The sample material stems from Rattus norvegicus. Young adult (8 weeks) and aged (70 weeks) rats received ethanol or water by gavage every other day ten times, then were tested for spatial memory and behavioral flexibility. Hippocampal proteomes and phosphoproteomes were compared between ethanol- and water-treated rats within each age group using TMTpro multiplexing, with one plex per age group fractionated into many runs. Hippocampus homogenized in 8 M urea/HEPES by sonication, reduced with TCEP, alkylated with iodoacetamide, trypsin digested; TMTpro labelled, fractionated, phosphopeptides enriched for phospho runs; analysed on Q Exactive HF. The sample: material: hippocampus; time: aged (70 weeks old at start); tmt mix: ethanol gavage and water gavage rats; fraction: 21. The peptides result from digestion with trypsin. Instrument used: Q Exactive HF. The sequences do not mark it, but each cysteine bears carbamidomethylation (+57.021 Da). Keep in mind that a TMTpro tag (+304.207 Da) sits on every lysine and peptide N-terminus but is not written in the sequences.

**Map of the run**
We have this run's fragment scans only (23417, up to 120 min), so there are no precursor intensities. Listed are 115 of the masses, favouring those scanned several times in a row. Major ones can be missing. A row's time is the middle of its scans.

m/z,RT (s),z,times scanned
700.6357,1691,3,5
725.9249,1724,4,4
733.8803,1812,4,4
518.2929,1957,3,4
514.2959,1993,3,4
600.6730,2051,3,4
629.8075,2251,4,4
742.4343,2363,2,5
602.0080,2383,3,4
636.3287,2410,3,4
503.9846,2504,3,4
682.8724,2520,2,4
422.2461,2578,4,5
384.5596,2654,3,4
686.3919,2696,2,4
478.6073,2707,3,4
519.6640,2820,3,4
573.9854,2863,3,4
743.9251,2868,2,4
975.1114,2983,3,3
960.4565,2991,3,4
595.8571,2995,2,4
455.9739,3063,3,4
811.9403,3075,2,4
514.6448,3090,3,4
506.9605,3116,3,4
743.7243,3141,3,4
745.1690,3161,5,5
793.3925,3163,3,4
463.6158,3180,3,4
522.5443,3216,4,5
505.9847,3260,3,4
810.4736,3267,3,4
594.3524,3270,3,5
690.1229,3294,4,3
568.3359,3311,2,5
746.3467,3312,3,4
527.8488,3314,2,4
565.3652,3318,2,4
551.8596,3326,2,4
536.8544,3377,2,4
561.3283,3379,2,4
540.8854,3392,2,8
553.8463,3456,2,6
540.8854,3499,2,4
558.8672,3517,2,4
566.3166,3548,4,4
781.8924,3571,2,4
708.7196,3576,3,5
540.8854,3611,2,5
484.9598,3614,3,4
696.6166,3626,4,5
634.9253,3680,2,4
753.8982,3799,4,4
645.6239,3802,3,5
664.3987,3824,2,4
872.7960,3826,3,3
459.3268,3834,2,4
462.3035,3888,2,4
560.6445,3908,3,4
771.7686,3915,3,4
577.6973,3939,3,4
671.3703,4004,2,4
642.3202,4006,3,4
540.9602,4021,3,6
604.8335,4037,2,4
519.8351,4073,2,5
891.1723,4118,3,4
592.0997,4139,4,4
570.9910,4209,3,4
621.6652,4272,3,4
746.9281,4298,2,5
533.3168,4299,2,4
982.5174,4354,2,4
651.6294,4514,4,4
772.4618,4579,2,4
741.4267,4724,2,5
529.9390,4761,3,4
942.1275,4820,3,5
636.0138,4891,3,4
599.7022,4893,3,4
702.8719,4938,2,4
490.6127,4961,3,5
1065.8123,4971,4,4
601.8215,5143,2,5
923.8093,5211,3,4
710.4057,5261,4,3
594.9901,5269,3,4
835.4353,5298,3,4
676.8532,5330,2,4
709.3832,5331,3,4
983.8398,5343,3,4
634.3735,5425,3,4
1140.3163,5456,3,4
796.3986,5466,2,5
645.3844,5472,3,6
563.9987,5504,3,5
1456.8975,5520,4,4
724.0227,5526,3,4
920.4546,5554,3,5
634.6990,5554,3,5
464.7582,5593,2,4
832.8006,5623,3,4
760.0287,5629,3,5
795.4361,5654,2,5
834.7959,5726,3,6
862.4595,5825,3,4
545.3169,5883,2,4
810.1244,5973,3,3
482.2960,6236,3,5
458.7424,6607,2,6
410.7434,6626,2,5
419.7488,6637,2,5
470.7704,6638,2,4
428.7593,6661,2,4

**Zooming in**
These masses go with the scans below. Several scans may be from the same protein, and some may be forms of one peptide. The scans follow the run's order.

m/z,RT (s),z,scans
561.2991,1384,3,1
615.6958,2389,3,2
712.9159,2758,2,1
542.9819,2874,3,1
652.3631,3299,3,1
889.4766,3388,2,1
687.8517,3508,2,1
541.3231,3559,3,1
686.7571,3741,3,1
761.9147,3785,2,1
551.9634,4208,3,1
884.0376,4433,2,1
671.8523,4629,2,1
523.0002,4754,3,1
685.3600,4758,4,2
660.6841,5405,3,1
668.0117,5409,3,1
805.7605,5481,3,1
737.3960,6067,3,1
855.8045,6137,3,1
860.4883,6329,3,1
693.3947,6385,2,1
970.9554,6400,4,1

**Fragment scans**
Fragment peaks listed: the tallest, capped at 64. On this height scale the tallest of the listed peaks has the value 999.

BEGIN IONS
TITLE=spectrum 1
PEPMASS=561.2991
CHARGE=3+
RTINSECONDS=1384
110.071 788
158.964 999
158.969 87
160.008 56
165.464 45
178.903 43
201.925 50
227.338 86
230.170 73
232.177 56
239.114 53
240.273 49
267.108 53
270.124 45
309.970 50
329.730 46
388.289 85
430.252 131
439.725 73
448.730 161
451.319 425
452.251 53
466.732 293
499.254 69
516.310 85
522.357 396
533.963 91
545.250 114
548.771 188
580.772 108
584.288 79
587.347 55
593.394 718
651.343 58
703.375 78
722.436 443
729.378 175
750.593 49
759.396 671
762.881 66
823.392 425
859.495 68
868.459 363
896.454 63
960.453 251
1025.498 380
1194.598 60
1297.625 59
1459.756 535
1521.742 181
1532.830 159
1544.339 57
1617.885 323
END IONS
Identified fragments: 451.32 [y1 +K]; 522.36 [y2 +A]; 593.39 [y3 +A]; 722.44 [y4 +E]; 859.50 [y5 +H]; 430.25 [y5++]; 452.25 [b1 +M[Oxidation]]; 651.34 [b3 +QA]; 823.39 [b5 +GD]; 960.45 [b6 +H]; 545.25 [b7++ +E]; 580.77 [b8++ +A]; 516.31 [b2-CH4SO]; 587.35 [b3-CH4SO]; 759.40 [b5-CH4SO]; 896.45 [b6-CH4SO]; 1025.50 [b7-CH4SO]; 110.07 [immonium H]
Rank 1: M[Oxidation]QAGDHEAAK (99%)
Protein: Calcium/calmodulin-dependent protein kinase type IV (Camk4, P13234)

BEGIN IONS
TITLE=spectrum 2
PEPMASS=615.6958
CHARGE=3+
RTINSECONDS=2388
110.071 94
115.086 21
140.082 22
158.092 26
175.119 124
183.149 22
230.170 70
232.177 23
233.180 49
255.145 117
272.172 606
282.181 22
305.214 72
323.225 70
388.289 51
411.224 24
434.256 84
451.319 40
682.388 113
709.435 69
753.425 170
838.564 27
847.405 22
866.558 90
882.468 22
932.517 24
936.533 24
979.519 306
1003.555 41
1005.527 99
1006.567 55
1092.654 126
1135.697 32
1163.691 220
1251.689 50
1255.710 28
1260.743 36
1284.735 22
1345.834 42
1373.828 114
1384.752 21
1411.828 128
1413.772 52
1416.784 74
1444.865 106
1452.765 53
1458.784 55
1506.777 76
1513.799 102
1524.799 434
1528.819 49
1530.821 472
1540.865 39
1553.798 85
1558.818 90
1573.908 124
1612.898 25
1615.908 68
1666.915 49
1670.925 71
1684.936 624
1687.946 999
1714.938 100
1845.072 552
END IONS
Identified fragments: 175.12 [y1 +R]; 272.17 [y2 +P]; 682.39 [y6]; 753.43 [y7 +A]; 882.47 [y8 +E]; 979.52 [y9 +P]; 1411.83 [y10 +K]; 434.26 [b1 +E]; 866.56 [b2 +K]; 1092.65 [b4 +PE]; 1163.69 [b5 +A]; 1260.74 [b6 +P]; 1373.83 [b7 +L]; 1444.87 [b8 +A]; 1573.91 [b9 +E]; 158.09 [y1-NH3]; 255.15 [y2-NH3]; 838.56 [a2]; 1135.70 [a5]; 1345.83 [a7]; 1845.07 [parent]; 282.18 [int. APL]; 411.22 [int. EAPL]; 305.21 [tag ion]
Rank 1: EKPEAPLAEPR (99%)
Protein: Oligodendrocyte transcription factor 1 (Olig1, Q9WUQ3)

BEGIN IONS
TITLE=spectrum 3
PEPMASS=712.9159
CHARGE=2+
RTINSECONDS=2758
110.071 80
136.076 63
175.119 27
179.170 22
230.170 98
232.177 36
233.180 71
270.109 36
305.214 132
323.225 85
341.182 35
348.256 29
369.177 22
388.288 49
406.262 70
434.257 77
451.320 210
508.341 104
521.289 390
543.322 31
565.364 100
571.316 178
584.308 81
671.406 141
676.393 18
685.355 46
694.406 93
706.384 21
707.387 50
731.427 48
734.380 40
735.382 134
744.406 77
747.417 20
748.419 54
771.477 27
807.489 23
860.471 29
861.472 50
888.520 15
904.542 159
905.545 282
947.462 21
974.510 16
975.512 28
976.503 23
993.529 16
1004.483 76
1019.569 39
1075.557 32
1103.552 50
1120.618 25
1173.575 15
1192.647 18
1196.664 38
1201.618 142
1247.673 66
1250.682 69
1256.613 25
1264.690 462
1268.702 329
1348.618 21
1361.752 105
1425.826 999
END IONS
Identified fragments: 451.32 [y1 +K]; 565.36 [y2 +N]; 694.41 [y3 +E]; 807.49 [y4 +L]; 904.54 [y5 +P]; 1019.57 [y6 +D]; 406.26 [b1 +T]; 521.29 [b2 +D]; 731.43 [b4 +PL]; 860.47 [b5 +E]; 974.51 [b6 +N]; 676.39 [y3-H2O]; 305.21 [tag ion]
Rank 1: TDPLENK (99%)
Protein: Calcium/calmodulin-dependent protein kinase type IV (Camk4, P13234)

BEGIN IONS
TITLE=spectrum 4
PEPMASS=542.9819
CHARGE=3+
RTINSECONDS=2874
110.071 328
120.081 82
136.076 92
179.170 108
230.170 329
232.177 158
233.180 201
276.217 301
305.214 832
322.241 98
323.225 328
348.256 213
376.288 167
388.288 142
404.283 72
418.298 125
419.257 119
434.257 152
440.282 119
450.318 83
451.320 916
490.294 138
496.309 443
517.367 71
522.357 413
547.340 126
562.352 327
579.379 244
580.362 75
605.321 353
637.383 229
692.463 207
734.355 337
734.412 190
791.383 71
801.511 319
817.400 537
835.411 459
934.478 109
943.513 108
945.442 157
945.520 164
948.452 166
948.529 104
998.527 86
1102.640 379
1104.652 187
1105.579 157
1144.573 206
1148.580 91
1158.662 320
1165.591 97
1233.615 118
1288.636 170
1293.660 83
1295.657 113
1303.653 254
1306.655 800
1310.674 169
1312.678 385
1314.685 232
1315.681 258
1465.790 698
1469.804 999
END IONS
Identified fragments: 451.32 [y1 +K]; 579.38 [y2 +Q]; 692.46 [y3 +L]; 419.26 [b1 +N]; 490.29 [b2 +A]; 605.32 [b3 +D]; 835.41 [b5 +ET]; 934.48 [b6 +V]; 562.35 [y2-NH3]; 817.40 [b5-H2O]; 305.21 [tag ion]
Rank 1: NADETVLQK isolated at M+1 (99%)
Protein: Dedicator of cytokinesis 7 (Dock7, A0A8I6ACL2)

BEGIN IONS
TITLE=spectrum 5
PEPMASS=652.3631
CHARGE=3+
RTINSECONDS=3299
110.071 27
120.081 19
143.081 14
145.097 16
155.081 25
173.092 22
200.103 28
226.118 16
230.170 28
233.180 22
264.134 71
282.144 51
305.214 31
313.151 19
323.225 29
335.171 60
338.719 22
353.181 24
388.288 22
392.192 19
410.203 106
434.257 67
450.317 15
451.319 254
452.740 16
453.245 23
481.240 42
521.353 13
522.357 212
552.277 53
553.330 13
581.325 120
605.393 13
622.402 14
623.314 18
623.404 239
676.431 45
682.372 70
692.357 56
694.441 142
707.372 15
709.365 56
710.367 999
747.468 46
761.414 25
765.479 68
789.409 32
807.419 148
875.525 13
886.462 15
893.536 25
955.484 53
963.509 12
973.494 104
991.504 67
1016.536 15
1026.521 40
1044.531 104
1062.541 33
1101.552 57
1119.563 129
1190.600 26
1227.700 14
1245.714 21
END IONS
Identified fragments: 451.32 [y1 +K]; 522.36 [y2 +A]; 623.40 [y3 +T]; 694.44 [y4 +A]; 765.48 [y5 +A]; 893.54 [y7 +GA]; 1245.71 [y11]; 761.41 [y13++ +FE]; 434.26 [b1 +E]; 581.33 [b2 +F]; 710.37 [b3 +E]; 807.42 [b4 +P]; 991.50 [b6 +PS]; 1062.54 [b7 +A]; 1119.56 [b8 +G]; 1190.60 [b9 +A]; 605.39 [y3-H2O]; 676.43 [y4-H2O]; 338.72 [y4-H2O++]; 747.47 [y5-H2O]; 875.53 [y7-H2O]; 1227.70 [y11-H2O]; 692.36 [b3-H2O]; 789.41 [b4-H2O]; 886.46 [b5-H2O]; 973.49 [b6-H2O]; 1044.53 [b7-H2O]; 1101.55 [b8-H2O]; 553.33 [a2]; 682.37 [a3]; 963.51 [a6]; 143.08 [int. AA]; 145.10 [int. AT-CO]; 155.08 [int. AT-H2O]; 173.09 [int. AT]; 200.10 [int. AGA]; 264.13 [int. PPS-H2O]; 282.14 [int. PPS]; 313.15 [int. PSAG]; 353.18 [int. PPSA]; 410.20 [int. PPSAG]; 481.24 [int. PPSAGA]; 120.08 [immonium F]; 305.21 [tag ion]
Rank 1: EFEPPSAGAAATAK (99%)
Protein: Endoplasmic reticulum junction formation protein lunapark (Lnpk, A6HMC2)

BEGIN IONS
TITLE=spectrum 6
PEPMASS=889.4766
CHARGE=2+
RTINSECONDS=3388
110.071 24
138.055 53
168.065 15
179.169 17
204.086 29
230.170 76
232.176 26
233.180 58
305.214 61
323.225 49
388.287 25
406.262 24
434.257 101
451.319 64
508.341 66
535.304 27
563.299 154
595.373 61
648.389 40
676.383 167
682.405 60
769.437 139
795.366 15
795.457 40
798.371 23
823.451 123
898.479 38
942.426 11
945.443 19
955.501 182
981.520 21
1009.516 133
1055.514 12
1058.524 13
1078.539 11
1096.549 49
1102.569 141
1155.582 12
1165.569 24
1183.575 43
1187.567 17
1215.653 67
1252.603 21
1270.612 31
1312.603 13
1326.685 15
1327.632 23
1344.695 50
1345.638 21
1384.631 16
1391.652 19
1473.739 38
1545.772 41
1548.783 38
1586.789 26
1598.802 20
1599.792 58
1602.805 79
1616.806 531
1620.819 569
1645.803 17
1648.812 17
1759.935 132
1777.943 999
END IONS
Identified fragments: 451.32 [y1 +K]; 508.34 [y2 +G]; 595.37 [y3 +S]; 682.41 [y4 +S]; 769.44 [y5 +S]; 898.48 [y6 +E]; 955.50 [y7 +G]; 1102.57 [y8 +F]; 1215.65 [y9 +L]; 1344.70 [y10 +E]; 434.26 [b1 +E]; 563.30 [b2 +E]; 676.38 [b3 +L]; 823.45 [b4 +F]; 1009.52 [b6 +GE]; 1096.55 [b7 +S]; 1183.58 [b8 +S]; 1270.61 [b9 +S]; 1327.63 [b10 +G]; 1326.69 [y10-H2O]; 1078.54 [b7-H2O]; 1165.57 [b8-H2O]; 1252.60 [b9-H2O]; 406.26 [a1]; 535.30 [a2]; 648.39 [a3]; 795.46 [a4]; 981.52 [a6]; 1155.58 [a8]; 1777.94 [parent]; 305.21 [tag ion]
Rank 1: EELFGESSSGK (99%)
Protein: Syntaxin-binding protein 5 (Stxbp5, Q9WU70)

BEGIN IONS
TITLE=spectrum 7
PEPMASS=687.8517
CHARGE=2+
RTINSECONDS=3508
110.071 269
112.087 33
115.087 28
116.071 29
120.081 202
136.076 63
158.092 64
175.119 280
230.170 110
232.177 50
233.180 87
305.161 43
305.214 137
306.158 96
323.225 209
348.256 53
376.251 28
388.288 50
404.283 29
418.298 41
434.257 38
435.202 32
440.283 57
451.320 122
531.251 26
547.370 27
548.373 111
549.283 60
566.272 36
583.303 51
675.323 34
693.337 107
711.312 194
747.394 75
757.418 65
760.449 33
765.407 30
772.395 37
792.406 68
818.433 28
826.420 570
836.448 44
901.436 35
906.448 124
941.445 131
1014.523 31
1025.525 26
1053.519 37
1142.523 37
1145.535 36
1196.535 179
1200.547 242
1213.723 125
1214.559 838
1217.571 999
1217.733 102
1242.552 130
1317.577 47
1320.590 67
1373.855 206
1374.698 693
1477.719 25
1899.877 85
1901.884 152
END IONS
Identified fragments: 175.12 [y1 +R]; 583.30 [y4 +NFF]; 826.42 [y7 +GSV]; 941.45 [y8 +D]; 434.26 [b1 +E]; 549.28 [b2 +D]; 693.34 [b4 +GS]; 792.41 [b5 +V]; 906.45 [b6 +N]; 1053.52 [b7 +F]; 158.09 [y1-NH3]; 305.16 [y2-NH3]; 566.27 [y4-NH3]; 675.32 [b4-H2O]; 1025.53 [a7]; 1374.70 [parent]; 112.09 [immonium R-NH3]; 120.08 [immonium F]; 305.21 [tag ion]
Rank 1: EDGSVNFFR (99%)
Protein: Fibrinogen C domain containing 1 (Fibcd1, D4ADA1)

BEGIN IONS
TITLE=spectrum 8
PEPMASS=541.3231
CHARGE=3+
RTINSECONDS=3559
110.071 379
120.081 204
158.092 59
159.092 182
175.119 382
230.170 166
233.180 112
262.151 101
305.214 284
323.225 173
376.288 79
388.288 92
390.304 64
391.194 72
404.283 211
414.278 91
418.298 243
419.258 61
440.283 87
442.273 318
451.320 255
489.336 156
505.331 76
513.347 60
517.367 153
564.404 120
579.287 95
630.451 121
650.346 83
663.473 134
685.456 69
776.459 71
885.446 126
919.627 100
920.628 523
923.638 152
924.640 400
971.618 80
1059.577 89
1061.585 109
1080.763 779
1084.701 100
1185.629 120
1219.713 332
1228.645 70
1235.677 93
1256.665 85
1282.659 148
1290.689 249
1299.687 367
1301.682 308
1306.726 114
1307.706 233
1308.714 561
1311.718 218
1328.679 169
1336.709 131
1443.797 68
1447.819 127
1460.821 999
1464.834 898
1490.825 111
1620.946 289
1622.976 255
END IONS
Identified fragments: 175.12 [y1 +R]; 391.19 [y3 +SE]; 885.45 [y7]; 971.62 [b3 +KFS]; 1084.70 [b4 +L]; 158.09 [y1-NH3]; 120.08 [immonium F]; 305.21 [tag ion]
Rank 1: KFSLFSER (90%)
Protein: Integrin subunit alpha 6 (Itga6, A0ABK0LL92)

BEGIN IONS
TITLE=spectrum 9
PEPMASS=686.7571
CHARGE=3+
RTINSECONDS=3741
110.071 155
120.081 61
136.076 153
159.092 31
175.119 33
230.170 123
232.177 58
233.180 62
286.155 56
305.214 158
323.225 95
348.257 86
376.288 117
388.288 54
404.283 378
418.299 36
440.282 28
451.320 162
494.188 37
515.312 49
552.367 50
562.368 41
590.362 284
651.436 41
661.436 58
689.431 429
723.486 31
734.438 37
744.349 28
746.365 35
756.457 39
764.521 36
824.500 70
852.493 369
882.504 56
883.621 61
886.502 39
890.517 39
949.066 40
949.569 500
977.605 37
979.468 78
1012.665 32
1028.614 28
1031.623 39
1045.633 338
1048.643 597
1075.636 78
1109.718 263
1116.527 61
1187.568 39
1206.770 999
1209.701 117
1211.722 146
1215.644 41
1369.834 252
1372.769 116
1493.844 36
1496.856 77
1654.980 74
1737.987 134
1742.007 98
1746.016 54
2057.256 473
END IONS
Identified fragments: 451.32 [y1 +K]; 883.62 [y2 +K]; 1012.67 [y3 +E]; 1109.72 [y4 +P]; 1206.77 [y5 +P]; 1369.83 [y6 +Y]; 1654.98 [y8 +WV]; 404.28 [b1 +V]; 590.36 [b2 +W]; 689.43 [b3 +V]; 852.49 [b4 +Y]; 376.29 [a1]; 562.37 [a2]; 661.44 [a3]; 824.50 [a4]; 286.16 [int. WV]; 756.46 [int. PPEK]; 136.08 [immonium Y]; 159.09 [immonium W]; 305.21 [tag ion]
Rank 1: VWVYPPEKK (99%)
Protein: Hemopexin (Hpx, P20059)

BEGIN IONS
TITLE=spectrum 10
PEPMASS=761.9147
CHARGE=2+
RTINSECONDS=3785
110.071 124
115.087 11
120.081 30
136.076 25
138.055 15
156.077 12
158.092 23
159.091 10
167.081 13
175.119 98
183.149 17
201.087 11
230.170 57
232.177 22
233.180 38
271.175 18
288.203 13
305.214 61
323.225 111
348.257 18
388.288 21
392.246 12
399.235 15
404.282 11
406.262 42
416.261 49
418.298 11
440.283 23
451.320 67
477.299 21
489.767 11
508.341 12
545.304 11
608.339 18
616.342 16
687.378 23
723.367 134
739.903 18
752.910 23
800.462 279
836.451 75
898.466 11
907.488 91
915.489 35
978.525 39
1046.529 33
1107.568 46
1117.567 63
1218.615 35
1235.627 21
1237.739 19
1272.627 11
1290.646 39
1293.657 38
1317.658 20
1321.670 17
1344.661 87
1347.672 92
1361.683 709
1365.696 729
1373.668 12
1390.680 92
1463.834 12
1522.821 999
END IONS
Identified fragments: 175.12 [y1 +R]; 288.20 [y2 +L]; 416.26 [y3 +Q]; 545.30 [y4 +E]; 616.34 [y5 +A]; 687.38 [y6 +A]; 800.46 [y7 +L]; 915.49 [y8 +D]; 1046.53 [y9 +M]; 1117.57 [y10 +A]; 406.26 [b1 +T]; 477.30 [b2 +A]; 608.34 [b3 +M]; 723.37 [b4 +D]; 836.45 [b5 +L]; 907.49 [b6 +A]; 978.53 [b7 +A]; 1107.57 [b8 +E]; 1235.63 [b9 +Q]; 158.09 [y1-NH3]; 271.18 [y2-NH3]; 399.24 [y3-NH3]; 898.47 [y8-NH3]; 752.91 [parent-H2O++]; 1522.82 [parent]; 305.21 [tag ion]
Rank 1: TAMDLAAEQLR (99%)
Protein: SET binding factor 2 (Sbf2, A0A8I6A009)

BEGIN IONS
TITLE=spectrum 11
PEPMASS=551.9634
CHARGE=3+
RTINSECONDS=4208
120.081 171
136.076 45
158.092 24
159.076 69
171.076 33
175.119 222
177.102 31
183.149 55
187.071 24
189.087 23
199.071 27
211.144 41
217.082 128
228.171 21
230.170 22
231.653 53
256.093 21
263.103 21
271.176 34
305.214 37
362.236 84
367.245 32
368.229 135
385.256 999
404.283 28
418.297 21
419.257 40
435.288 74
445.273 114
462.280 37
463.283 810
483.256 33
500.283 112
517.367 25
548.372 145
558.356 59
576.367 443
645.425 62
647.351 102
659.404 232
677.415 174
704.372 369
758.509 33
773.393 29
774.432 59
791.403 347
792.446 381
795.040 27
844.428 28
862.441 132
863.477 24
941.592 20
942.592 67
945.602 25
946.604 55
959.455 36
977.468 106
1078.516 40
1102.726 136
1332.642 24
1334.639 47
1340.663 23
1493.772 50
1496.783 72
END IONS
Identified fragments: 175.12 [y1 +R]; 385.26 [y3 +PL]; 500.28 [y4 +D]; 647.35 [y5 +F]; 704.37 [y6 +G]; 791.40 [y7 +S]; 862.44 [y8 +A]; 977.47 [y9 +D]; 1078.52 [y10 +T]; 362.24 [b1 +G]; 463.28 [b2 +T]; 576.37 [b3 +I]; 677.42 [b4 +T]; 792.45 [b5 +D]; 863.48 [b6 +A]; 158.09 [y1-NH3]; 271.18 [y2-NH3]; 367.25 [y3-H2O]; 368.23 [y3-NH3]; 483.26 [y4-NH3]; 773.39 [y7-H2O]; 844.43 [y8-H2O]; 959.46 [y9-H2O]; 445.27 [b2-H2O]; 558.36 [b3-H2O]; 659.40 [b4-H2O]; 774.43 [b5-H2O]; 435.29 [a2]; 548.37 [a3]; 159.08 [int. AS]; 183.15 [int. PL-CO]; 187.07 [int. DA]; 189.09 [int. TD-CO]; 199.07 [int. TD-H2O]; 211.14 [int. PL]; 217.08 [int. TD]; 263.10 [int. FD]; 120.08 [immonium F]; 305.21 [tag ion]
Rank 1: GTITDASGFDPLR (99%)
Protein: Annexin (Anxa11, F7FLB7)

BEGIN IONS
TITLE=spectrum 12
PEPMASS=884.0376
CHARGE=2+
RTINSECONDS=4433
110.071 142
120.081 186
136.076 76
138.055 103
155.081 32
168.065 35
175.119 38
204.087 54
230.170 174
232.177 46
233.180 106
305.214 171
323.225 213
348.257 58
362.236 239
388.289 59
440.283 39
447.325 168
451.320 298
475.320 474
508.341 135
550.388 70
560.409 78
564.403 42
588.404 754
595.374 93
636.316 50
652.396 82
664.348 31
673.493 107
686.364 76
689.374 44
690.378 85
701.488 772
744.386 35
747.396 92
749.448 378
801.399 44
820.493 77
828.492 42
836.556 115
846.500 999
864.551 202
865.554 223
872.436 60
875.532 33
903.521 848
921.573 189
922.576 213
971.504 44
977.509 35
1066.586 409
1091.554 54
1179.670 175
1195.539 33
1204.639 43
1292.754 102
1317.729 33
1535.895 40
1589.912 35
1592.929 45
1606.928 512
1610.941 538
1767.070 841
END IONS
Identified fragments: 451.32 [y1 +K]; 508.34 [y2 +G]; 595.37 [y3 +S]; 652.40 [y4 +G]; 749.45 [y5 +P]; 846.50 [y6 +P]; 903.52 [y7 +G]; 1066.59 [y8 +Y]; 1179.67 [y9 +L]; 1292.75 [y10 +L]; 362.24 [b1 +G]; 475.32 [b2 +I]; 588.40 [b3 +L]; 701.49 [b4 +L]; 864.55 [b5 +Y]; 921.57 [b6 +G]; 828.49 [y6-H2O]; 447.33 [a2]; 560.41 [a3]; 673.49 [a4]; 836.56 [a5]; 875.53 [parent-NH3++]; 1767.07 [parent]; 155.08 [int. GP]; 136.08 [immonium Y]; 305.21 [tag ion]; 865.55 [b5 isotope]; 922.58 [b6 isotope]
Rank 1: GILLYGPPGSGK (75%)

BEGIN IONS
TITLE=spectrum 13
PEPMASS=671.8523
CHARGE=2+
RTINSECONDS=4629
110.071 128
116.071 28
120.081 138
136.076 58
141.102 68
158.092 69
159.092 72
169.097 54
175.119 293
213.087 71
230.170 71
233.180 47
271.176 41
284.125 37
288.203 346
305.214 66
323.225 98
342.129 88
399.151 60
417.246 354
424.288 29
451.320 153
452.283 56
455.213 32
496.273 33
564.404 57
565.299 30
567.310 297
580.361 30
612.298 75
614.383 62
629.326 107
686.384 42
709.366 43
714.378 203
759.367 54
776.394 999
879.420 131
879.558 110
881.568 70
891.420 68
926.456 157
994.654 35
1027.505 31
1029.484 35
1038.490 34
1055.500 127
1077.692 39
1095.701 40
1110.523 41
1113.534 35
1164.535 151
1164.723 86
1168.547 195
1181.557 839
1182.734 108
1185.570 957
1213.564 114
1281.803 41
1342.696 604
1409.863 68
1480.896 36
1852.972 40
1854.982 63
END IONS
Identified fragments: 175.12 [y1 +R]; 288.20 [y2 +L]; 417.25 [y3 +E]; 629.33 [y5 +PD]; 776.39 [y6 +F]; 891.42 [y7 +D]; 452.28 [b1 +F]; 567.31 [b2 +D]; 714.38 [b3 +F]; 926.46 [b5 +PD]; 1055.50 [b6 +E]; 158.09 [y1-NH3]; 271.18 [y2-NH3]; 612.30 [y5-NH3]; 759.37 [y6-NH3]; 424.29 [a1]; 686.38 [a3]; 1027.51 [a6]; 1342.70 [parent]; 342.13 [int. PDE]; 455.21 [int. PDEL]; 120.08 [immonium F]; 305.21 [tag ion]
Rank 1: FDFPDELR (99%)
Protein: Myelin-associated glycoprotein (Mag, P07722)

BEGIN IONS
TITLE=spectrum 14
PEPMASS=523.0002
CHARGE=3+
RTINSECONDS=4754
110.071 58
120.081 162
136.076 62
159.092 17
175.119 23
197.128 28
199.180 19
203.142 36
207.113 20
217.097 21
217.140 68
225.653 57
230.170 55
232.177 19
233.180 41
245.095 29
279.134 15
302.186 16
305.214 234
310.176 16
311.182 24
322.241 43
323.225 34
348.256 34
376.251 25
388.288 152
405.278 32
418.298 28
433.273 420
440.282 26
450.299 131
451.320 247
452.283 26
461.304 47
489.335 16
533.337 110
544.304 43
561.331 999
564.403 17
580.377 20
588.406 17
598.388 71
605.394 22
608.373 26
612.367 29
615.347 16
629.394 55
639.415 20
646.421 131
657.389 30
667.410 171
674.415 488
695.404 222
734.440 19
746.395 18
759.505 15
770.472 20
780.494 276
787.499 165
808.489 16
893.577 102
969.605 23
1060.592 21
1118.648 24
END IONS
Identified fragments: 451.32 [y1 +K]; 598.39 [y2 +F]; 667.41 [y3 +S[Dehydrated]]; 780.49 [y4 +L]; 893.58 [y5 +L]; 433.27 [b1 +Q]; 561.33 [b2 +Q]; 674.42 [b3 +I]; 787.50 [b4 +L]; 969.61 [b6 +LS[Dehydrated]]; 580.38 [y2-H2O]; 544.30 [b2-NH3]; 657.39 [b3-NH3]; 770.47 [b4-NH3]; 405.28 [a1]; 533.34 [a2]; 646.42 [a3]; 759.51 [a4]; 217.10 [int. S[Dehydrated]F]; 120.08 [immonium F]; 305.21 [tag ion]
Rank 1: QQILLS[Dehydrated]FK (90%)
Protein: Annexin (Anxa11, F7FLB7)

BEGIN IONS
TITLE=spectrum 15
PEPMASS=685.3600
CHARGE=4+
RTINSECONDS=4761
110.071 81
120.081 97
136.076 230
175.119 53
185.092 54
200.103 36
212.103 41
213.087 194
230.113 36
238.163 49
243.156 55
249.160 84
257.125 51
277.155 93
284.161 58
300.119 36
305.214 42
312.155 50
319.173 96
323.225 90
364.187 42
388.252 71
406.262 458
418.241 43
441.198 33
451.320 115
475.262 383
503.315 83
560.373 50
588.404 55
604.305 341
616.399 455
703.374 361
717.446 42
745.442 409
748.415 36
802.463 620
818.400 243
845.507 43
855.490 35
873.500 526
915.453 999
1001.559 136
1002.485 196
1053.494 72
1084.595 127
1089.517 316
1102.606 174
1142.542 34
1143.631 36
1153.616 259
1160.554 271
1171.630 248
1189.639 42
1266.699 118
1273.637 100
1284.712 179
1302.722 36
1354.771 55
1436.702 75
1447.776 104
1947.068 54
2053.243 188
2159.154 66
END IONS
Identified fragments: 175.12 [y1 +R]; 319.17 [y3 +SG]; 418.24 [y4 +V]; 475.26 [y5 +G]; 604.31 [y6 +E]; 703.37 [y7 +V]; 818.40 [y8 +D]; 915.45 [y9 +P]; 1002.49 [y10 +S]; 1089.52 [y11 +S]; 1160.55 [y12 +A]; 1273.64 [y13 +L]; 1436.70 [y14 +Y]; 406.26 [b1 +T]; 503.32 [b2 +P]; 616.40 [b3 +L]; 745.44 [b4 +E]; 802.46 [b5 +G]; 873.50 [b6 +A]; 1001.56 [b7 +Q]; 1102.61 [b8 +T]; 1189.64 [b9 +S]; 1302.72 [b10 +I]; 1142.54 [y12-H2O]; 1053.49 [y21-NH3++]; 855.49 [b6-H2O]; 1084.60 [b8-H2O]; 1171.63 [b9-H2O]; 1284.71 [b10-H2O]; 1447.78 [b11-H2O]; 588.40 [a3]; 717.45 [a4]; 845.51 [a6]; 185.09 [int. SP]; 200.10 [int. AQ]; 212.10 [int. QT-H2O]; 213.09 [int. PD]; 230.11 [int. QT]; 249.16 [int. IY-CO]; 257.13 [int. GAQ]; 277.16 [int. IY]; 300.12 [int. SPD]; 312.16 [int. PDV]; 364.19 [int. SIY]; 441.20 [int. PDVE]; 136.08 [immonium Y]; 305.21 [tag ion]
Rank 1: TPLEGAQTSIYLASSPDVEGVSGR (99%)
Protein: Retinol dehydrogenase 14 (Rdh14, A6HAN7)

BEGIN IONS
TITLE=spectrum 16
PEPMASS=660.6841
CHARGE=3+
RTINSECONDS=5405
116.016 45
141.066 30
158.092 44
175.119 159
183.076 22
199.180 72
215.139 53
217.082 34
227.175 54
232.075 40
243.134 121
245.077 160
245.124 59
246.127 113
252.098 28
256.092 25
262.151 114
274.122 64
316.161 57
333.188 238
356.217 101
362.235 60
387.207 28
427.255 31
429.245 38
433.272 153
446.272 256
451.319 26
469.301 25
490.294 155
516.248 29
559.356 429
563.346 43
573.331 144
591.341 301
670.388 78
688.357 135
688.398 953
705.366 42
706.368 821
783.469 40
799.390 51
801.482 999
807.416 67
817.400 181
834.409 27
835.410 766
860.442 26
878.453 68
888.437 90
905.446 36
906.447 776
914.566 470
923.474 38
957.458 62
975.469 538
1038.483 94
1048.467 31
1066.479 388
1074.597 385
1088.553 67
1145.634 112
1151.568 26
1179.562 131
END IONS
Identified fragments: 175.12 [y1 +R]; 262.15 [y2 +S]; 333.19 [y3 +A]; 446.27 [y4 +L]; 559.36 [y5 +I]; 688.40 [y6 +E]; 801.48 [y7 +I]; 914.57 [y8 +L]; 1074.60 [y9 +C]; 1145.63 [y10 +A]; 362.24 [b1 +G]; 433.27 [b2 +A]; 490.29 [b3 +G]; 591.34 [b4 +T]; 706.37 [b5 +D]; 835.41 [b6 +E]; 906.45 [b7 +A]; 1066.48 [b8 +C]; 1179.56 [b9 +L]; 158.09 [y1-NH3]; 245.12 [y2-NH3]; 316.16 [y3-NH3]; 429.25 [y4-NH3]; 670.39 [y6-H2O]; 783.47 [y7-H2O]; 688.36 [b5-H2O]; 817.40 [b6-H2O]; 888.44 [b7-H2O]; 1048.47 [b8-H2O]; 563.35 [a4]; 807.42 [a6]; 878.45 [a7]; 1038.48 [a8]; 1151.57 [a9]; 199.18 [int. LI-CO]; 215.14 [int. IE-CO]; 217.08 [int. TD]; 227.18 [int. LI]; 232.08 [int. AC]; 243.13 [int. IE]; 245.08 [int. DE]; 246.13 [int. CL-CO]; 274.12 [int. CL]; 356.22 [int. LIE]; 387.21 [int. CLI]; 427.26 [int. EILA]; 469.30 [int. LIEI]; 516.25 [int. CLIE]
Rank 1: GAGTDEACLIEILASR (99%)
Protein: Annexin (Anxa11, F7FLB7)

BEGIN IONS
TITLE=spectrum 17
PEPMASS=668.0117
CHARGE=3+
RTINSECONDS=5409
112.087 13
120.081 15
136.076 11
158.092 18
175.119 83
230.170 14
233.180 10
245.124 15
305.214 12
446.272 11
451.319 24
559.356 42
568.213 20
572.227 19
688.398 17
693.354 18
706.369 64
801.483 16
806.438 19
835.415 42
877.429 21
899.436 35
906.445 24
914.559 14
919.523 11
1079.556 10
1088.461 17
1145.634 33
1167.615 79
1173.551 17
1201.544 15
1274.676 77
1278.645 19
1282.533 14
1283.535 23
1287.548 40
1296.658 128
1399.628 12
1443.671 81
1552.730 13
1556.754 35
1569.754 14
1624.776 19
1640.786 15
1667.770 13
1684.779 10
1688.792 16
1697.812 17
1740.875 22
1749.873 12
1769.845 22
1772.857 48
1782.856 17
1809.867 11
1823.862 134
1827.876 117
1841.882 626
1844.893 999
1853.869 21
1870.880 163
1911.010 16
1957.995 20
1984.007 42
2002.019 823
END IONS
Relative to scan 16, the neutral mass is about 21.98 Da heavier. Recurring here: scan 16's b5, y1, y4, y5, y6, y7, y8 and y10. Shifted by that mass: scan 16's b8 to 1088.46, b9 to 1201.54.
Identified fragments: 175.12 [y1 +R]; 446.27 [y4 +LAS]; 559.36 [y5 +I]; 688.40 [y6 +E]; 801.48 [y7 +I]; 914.56 [y8 +L]; 1145.63 [y10 +AC]; 1296.66 [y11 +E[Cation:Na]]; 1569.75 [y14 +GTD]; 1640.79 [y15 +A]; 706.37 [b5]; 1088.46 [b8 +E[Cation:Na]AC]; 1201.54 [b9 +L]; 1443.67 [b11 +IE]; 1556.75 [b12 +I]; 1740.88 [b14 +LA]; 158.09 [y1-NH3]; 245.12 [y2-NH3]; 1278.65 [y11-H2O]; 1552.73 [y14-NH3]; 1173.55 [a9]; 2002.02 [parent]; 112.09 [immonium R-NH3]; 305.21 [tag ion]
Rank 1: GAGTDEACLIEILASR plus a sodium ion in place of a proton (+21.982 Da), site not determined (90%)
Protein: Annexin (Anxa11, F7FLB7)

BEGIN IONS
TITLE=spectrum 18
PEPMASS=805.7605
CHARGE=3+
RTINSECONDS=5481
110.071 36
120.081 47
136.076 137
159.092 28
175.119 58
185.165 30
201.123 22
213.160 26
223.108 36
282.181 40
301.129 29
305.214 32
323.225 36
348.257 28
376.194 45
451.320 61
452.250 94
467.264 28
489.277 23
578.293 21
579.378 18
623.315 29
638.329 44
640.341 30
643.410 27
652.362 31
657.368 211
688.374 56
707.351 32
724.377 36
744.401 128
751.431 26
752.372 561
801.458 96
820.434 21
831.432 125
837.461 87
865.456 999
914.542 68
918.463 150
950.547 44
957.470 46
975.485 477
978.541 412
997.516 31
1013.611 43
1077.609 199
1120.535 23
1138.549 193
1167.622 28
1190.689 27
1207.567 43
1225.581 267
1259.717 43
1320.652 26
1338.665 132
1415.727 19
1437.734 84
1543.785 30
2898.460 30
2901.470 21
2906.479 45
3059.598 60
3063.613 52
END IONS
Identified fragments: 175.12 [y1 +R]; 376.19 [y3 +SN]; 489.28 [y4 +L]; 657.37 [y6 +PA]; 744.40 [y7 +S]; 831.43 [y8 +S]; 918.46 [y9 +S]; 975.49 [y10 +G]; 1138.55 [y11 +Y]; 1225.58 [y12 +S]; 1338.67 [y13 +L]; 1437.73 [y14 +V]; 452.25 [b1 +M[Oxidation]]; 638.33 [b2 +W]; 752.37 [b3 +N]; 865.46 [b4 +L]; 978.54 [b5 +I]; 1077.61 [b6 +V]; 1190.69 [b7 +L]; 640.34 [y6-NH3]; 957.47 [y10-H2O]; 1120.54 [y11-H2O]; 1207.57 [y12-H2O]; 1320.65 [y13-H2O]; 688.37 [b3-CH4SO]; 801.46 [b4-CH4SO]; 914.54 [b5-CH4SO]; 1013.61 [b6-CH4SO]; 1259.72 [b8-H2O]; 724.38 [a3]; 837.46 [a4]; 950.55 [a5]; 185.17 [int. IV-CO]; 201.12 [int. LS]; 213.16 [int. IV]; 282.18 [int. PAL]; 301.13 [int. WN]; 136.08 [immonium Y]; 159.09 [immonium W]; 305.21 [tag ion]
Rank 1: M[Oxidation]WNLIVLSYGSSSPALSNR (99%)
Protein: Gamma-aminobutyric acid type B receptor subunit 1 (Gabbr1, Q9Z0U4)

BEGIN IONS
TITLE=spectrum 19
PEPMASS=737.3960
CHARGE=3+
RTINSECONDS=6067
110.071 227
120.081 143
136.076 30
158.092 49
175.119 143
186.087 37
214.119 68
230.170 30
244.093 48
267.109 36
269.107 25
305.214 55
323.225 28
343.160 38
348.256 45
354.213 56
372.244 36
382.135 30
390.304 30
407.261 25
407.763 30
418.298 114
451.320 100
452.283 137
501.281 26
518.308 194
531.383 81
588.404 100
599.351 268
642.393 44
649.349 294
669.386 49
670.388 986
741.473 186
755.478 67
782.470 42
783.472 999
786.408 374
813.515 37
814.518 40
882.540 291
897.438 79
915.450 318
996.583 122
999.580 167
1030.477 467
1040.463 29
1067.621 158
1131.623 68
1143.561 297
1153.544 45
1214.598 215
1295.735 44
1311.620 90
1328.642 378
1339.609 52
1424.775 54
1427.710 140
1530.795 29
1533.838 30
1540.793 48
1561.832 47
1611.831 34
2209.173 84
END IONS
Identified fragments: 175.12 [y1 +R]; 518.31 [y4 +FPV]; 649.35 [y5 +M]; 786.41 [y6 +H]; 915.45 [y7 +E]; 1030.48 [y8 +D]; 1143.56 [y9 +L]; 1214.60 [y10 +A]; 1328.64 [y11 +N]; 1427.71 [y12 +V]; 1540.79 [y13 +L]; 1611.83 [y14 +A]; 452.28 [b1 +F]; 599.35 [b2 +F]; 670.39 [b3 +A]; 783.47 [b4 +L]; 882.54 [b5 +V]; 996.58 [b6 +N]; 1067.62 [b7 +A]; 1295.74 [b9 +LD]; 1424.78 [b10 +E]; 1561.83 [b11 +H]; 158.09 [y1-NH3]; 354.21 [y3-NH3]; 501.28 [y4-NH3]; 897.44 [y7-H2O]; 1311.62 [y11-NH3]; 642.39 [a3]; 755.48 [a4]; 1533.84 [a11]; 186.09 [int. NA]; 214.12 [int. VN]; 267.11 [int. EH]; 269.11 [int. HM]; 382.14 [int. DEH]; 110.07 [immonium H]; 120.08 [immonium F]; 305.21 [tag ion]
Rank 1: FFALVNALDEHMFPVR (99%)
Protein: Dedicator of cytokinesis 7 (Dock7, A0A8I6ACL2)

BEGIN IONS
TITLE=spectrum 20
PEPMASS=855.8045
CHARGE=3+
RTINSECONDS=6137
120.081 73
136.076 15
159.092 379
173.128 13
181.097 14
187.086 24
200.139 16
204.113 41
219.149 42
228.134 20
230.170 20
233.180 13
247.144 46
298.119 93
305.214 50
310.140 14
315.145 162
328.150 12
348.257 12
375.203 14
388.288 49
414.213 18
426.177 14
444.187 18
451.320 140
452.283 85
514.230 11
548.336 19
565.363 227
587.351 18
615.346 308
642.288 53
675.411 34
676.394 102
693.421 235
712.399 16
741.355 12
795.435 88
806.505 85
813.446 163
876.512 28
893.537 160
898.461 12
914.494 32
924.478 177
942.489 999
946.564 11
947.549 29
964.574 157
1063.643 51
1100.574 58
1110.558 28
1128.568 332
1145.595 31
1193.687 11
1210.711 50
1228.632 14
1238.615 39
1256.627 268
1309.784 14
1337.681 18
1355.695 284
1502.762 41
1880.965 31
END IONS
Identified fragments: 451.32 [y1 +K]; 565.36 [y2 +N]; 693.42 [y3 +Q]; 806.51 [y4 +L]; 893.54 [y5 +S]; 964.57 [y6 +A]; 1063.64 [y7 +V]; 1210.71 [y8 +F]; 1309.78 [y9 +V]; 452.28 [b1 +F]; 615.35 [b2 +Y]; 712.40 [b3 +P]; 813.45 [b4 +T]; 942.49 [b5 +E]; 1128.57 [b6 +W]; 1256.63 [b7 +Q]; 1355.70 [b8 +V]; 1502.76 [b9 +F]; 548.34 [y2-NH3]; 675.41 [y3-H2O]; 676.39 [y3-NH3]; 876.51 [y5-NH3]; 946.56 [y6-H2O]; 947.55 [y6-NH3]; 1193.69 [y8-NH3]; 795.44 [b4-H2O]; 924.48 [b5-H2O]; 1110.56 [b6-H2O]; 1238.62 [b7-H2O]; 1337.68 [b8-H2O]; 587.35 [a2]; 914.49 [a5]; 1100.57 [a6]; 1228.63 [a7]; 200.14 [int. QV-CO]; 219.15 [int. VF-CO]; 228.13 [int. QV]; 247.14 [int. VF]; 310.14 [int. PTE-H2O]; 315.15 [int. WQ]; 328.15 [int. PTE]; 375.20 [int. QVF]; 414.21 [int. WQV]; 426.18 [int. EWQ-H2O]; 444.19 [int. EWQ]; 514.23 [int. PTEW]; 642.29 [int. PTEWQ]; 741.36 [int. PTEWQV]; 120.08 [immonium F]; 136.08 [immonium Y]; 159.09 [immonium W]; 305.21 [tag ion]
Rank 1: FYPTEWQVFVASLQNK (99%)
Protein: Nucleolar protein 16 (Nop16, Q1RP77)

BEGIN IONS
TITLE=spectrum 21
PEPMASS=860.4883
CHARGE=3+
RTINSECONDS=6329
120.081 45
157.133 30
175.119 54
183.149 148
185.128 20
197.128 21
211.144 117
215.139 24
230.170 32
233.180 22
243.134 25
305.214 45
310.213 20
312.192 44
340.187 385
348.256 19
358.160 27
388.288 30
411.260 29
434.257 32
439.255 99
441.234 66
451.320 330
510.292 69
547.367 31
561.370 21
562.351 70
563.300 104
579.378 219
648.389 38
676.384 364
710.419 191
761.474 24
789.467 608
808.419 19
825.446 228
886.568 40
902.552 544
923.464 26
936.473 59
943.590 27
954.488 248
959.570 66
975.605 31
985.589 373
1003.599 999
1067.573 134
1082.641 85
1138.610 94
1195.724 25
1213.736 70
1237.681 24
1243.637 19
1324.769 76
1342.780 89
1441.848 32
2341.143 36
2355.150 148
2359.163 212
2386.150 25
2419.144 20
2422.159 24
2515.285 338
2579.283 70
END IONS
Identified fragments: 451.32 [y1 +K]; 579.38 [y2 +Q]; 710.42 [y3 +M]; 825.45 [y4 +D]; 954.49 [y5 +E]; 1067.57 [y6 +I]; 1138.61 [y7 +A]; 1237.68 [y8 +V]; 434.26 [b1 +E]; 563.30 [b2 +E]; 676.38 [b3 +I]; 789.47 [b4 +I]; 902.55 [b5 +L]; 1003.60 [b6 +T]; 1213.74 [b8 +PI]; 1342.78 [b9 +E]; 1441.85 [b10 +V]; 561.37 [y2-H2O]; 562.35 [y2-NH3]; 808.42 [y4-NH3]; 936.47 [y5-H2O]; 985.59 [b6-H2O]; 1082.64 [b7-H2O]; 1195.72 [b8-H2O]; 1324.77 [b9-H2O]; 648.39 [a3]; 761.47 [a4]; 975.61 [a6]; 157.13 [int. AI-CO]; 183.15 [int. PI-CO]; 185.13 [int. AI]; 197.13 [int. LT-H2O]; 211.14 [int. PI]; 215.14 [int. LT]; 243.13 [int. EI]; 312.19 [int. LTP]; 340.19 [int. PIE]; 358.16 [int. IED]; 439.26 [int. PIEV]; 441.23 [int. TPIE]; 510.29 [int. PIEVA]; 305.21 [tag ion]
Rank 1: EEIILTPIEVAIEDMQK (99%)
Protein: Dedicator of cytokinesis 7 (Dock7, A0A8I6ACL2)

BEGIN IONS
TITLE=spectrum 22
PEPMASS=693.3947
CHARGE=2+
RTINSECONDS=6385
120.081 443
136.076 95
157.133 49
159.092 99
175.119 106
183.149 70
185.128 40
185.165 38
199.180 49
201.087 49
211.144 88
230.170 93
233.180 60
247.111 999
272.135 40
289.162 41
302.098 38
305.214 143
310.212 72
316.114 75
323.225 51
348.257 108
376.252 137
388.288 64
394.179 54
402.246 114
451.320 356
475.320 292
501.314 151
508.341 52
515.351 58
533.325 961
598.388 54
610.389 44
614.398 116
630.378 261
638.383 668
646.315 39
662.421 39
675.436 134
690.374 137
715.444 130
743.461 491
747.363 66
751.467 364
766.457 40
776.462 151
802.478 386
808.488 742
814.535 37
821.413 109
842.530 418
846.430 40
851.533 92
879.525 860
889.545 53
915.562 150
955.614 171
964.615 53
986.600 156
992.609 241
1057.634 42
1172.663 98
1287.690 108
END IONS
Identified fragments: 247.11 [y2 +PM]; 394.18 [y3 +F]; 376.25 [b1 +A]; 475.32 [b2 +V]; 638.38 [b3 +Y]; 751.47 [b4 +I]; 808.49 [b5 +G]; 879.53 [b6 +A]; 992.61 [b7 +L]; 348.26 [a1]; 610.39 [a3]; 851.53 [a6]; 964.62 [a7]; 157.13 [int. AL-CO]; 185.13 [int. AL]; 120.08 [immonium F]; 136.08 [immonium Y]; 305.21 [tag ion]
Rank 1: AVYIGALFPM (99%)
Protein: Gamma-aminobutyric acid type B receptor subunit 1 (Gabbr1, Q9Z0U4)

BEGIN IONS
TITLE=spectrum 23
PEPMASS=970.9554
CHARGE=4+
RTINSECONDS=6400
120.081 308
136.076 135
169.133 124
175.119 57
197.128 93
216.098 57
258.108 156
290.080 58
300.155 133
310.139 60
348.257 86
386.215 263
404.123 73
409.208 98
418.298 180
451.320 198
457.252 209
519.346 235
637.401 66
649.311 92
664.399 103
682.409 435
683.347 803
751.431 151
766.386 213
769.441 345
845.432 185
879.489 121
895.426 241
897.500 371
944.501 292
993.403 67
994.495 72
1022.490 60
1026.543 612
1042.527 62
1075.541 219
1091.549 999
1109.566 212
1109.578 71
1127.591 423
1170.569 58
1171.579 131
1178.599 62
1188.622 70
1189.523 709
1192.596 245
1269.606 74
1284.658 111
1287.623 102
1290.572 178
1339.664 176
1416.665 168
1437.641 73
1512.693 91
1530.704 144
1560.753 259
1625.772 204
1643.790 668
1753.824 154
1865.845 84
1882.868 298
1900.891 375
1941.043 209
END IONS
Identified fragments: 175.12 [y1 +R]; 386.22 [y3 +PN]; 457.25 [y4 +A]; 683.35 [y6 +PE]; 993.40 [y8 +ET[Phospho]]; 1189.52 [y10 +PV]; 1290.57 [y11 +T]; 1437.64 [y12 +F]; 418.30 [b1 +L]; 519.35 [b2 +T]; 682.41 [b3 +Y]; 769.44 [b4 +S]; 897.50 [b5 +Q]; 1026.54 [b6 +E]; 1127.59 [b7 +T]; 1287.62 [b8 +C]; 1416.67 [b9 +E]; 1530.70 [b10 +N]; 1643.79 [b11 +L]; 1900.89 [b13 +QE]; 766.39 [y7-H3PO4]; 895.43 [y8-H3PO4]; 994.50 [y9-H3PO4]; 1091.55 [y10-H3PO4]; 1192.60 [y11-H3PO4]; 1339.66 [y12-H3PO4]; 664.40 [b3-H2O]; 751.43 [b4-H2O]; 879.49 [b5-H2O]; 1109.58 [b7-H2O]; 1269.61 [b8-H2O]; 1512.69 [b10-H2O]; 1625.77 [b11-H2O]; 1753.82 [b12-H2O]; 1882.87 [b13-H2O]; 169.13 [int. PV-CO]; 197.13 [int. PV]; 216.10 [int. SQ]; 258.11 [int. QE]; 290.08 [int. CE]; 300.16 [int. LGE]; 404.12 [int. CEN]; 120.08 [immonium F]; 136.08 [immonium Y]
Rank 1: LTYSQETCENLQEMLGELFTPVET[Phospho]PEAPNR (99%)
Protein: Syntaxin-binding protein 5 (Stxbp5, Q9WU70)

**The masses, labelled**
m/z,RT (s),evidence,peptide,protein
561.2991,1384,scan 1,M[Oxidation]QAGDHEAAK,Camk4
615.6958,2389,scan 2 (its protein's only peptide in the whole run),EKPEAPLAEPR,Olig1 (rests on one peptide)
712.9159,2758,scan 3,TDPLENK,Camk4
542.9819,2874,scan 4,NADETVLQK isolated at M+1,Dock7
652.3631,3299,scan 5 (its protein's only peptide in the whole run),EFEPPSAGAAATAK,Lnpk (rests on one peptide)
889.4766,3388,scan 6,EELFGESSSGK,Stxbp5
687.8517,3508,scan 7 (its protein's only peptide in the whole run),EDGSVNFFR,Fibcd1 (rests on one peptide)
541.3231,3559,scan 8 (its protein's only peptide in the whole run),KFSLFSER,Itga6 (rests on one peptide)
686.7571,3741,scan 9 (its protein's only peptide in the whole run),VWVYPPEKK,Hpx (rests on one peptide)
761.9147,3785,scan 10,TAMDLAAEQLR,Sbf2
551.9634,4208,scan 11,GTITDASGFDPLR,Anxa11
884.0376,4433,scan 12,GILLYGPPGSGK (uncertain),-
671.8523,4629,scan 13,FDFPDELR,Mag
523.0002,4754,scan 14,QQILLS[Dehydrated]FK,Anxa11
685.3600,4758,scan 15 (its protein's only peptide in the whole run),TPLEGAQTSIYLASSPDVEGVSGR,Rdh14 (rests on one peptide)
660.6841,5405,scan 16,GAGTDEACLIEILASR,Anxa11
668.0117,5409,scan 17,"GAGTDEACLIEILASR, carrying a sodium ion in place of a proton (+21.982 Da) at an undetermined site",Anxa11
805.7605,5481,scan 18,M[Oxidation]WNLIVLSYGSSSPALSNR,Gabbr1
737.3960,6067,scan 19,FFALVNALDEHMFPVR,Dock7
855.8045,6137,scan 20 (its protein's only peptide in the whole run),FYPTEWQVFVASLQNK,Nop16 (rests on one peptide)
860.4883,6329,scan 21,EEIILTPIEVAIEDMQK,Dock7
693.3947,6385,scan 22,AVYIGALFPM,Gabbr1
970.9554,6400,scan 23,LTYSQETCENLQEMLGELFTPVET[Phospho]PEAPNR,Stxbp5

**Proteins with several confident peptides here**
- Scans 1 and 3: 2 peptides of Calcium/calmodulin-dependent protein kinase type IV (Camk4, P13234). These scans cover residues 365-381 of its 474 residues.
- Scans 4, 19 and 21: 3 peptides of Dedicator of cytokinesis 7 (Dock7, A0A8I6ACL2). These scans cover residues 740-755, 1338-1346 and 1977-1993 of its 2131 residues.
- Scans 6 and 23: 2 peptides of Syntaxin-binding protein 5 (Stxbp5, Q9WU70). These scans cover residues 1017-1046 and 1063-1073 of its 1152 residues.
- Scans 11, 14, 16 and 17: 3 peptides of Annexin (Anxa11, F7FLB7). These scans cover residues 293-305, 337-344 and 388-403 of its 606 residues.
- Scans 18 and 22: 2 peptides of Gamma-aminobutyric acid type B receptor subunit 1 (Gabbr1, Q9Z0U4). These scans cover residues 168-177 and 258-276 of its 960 residues.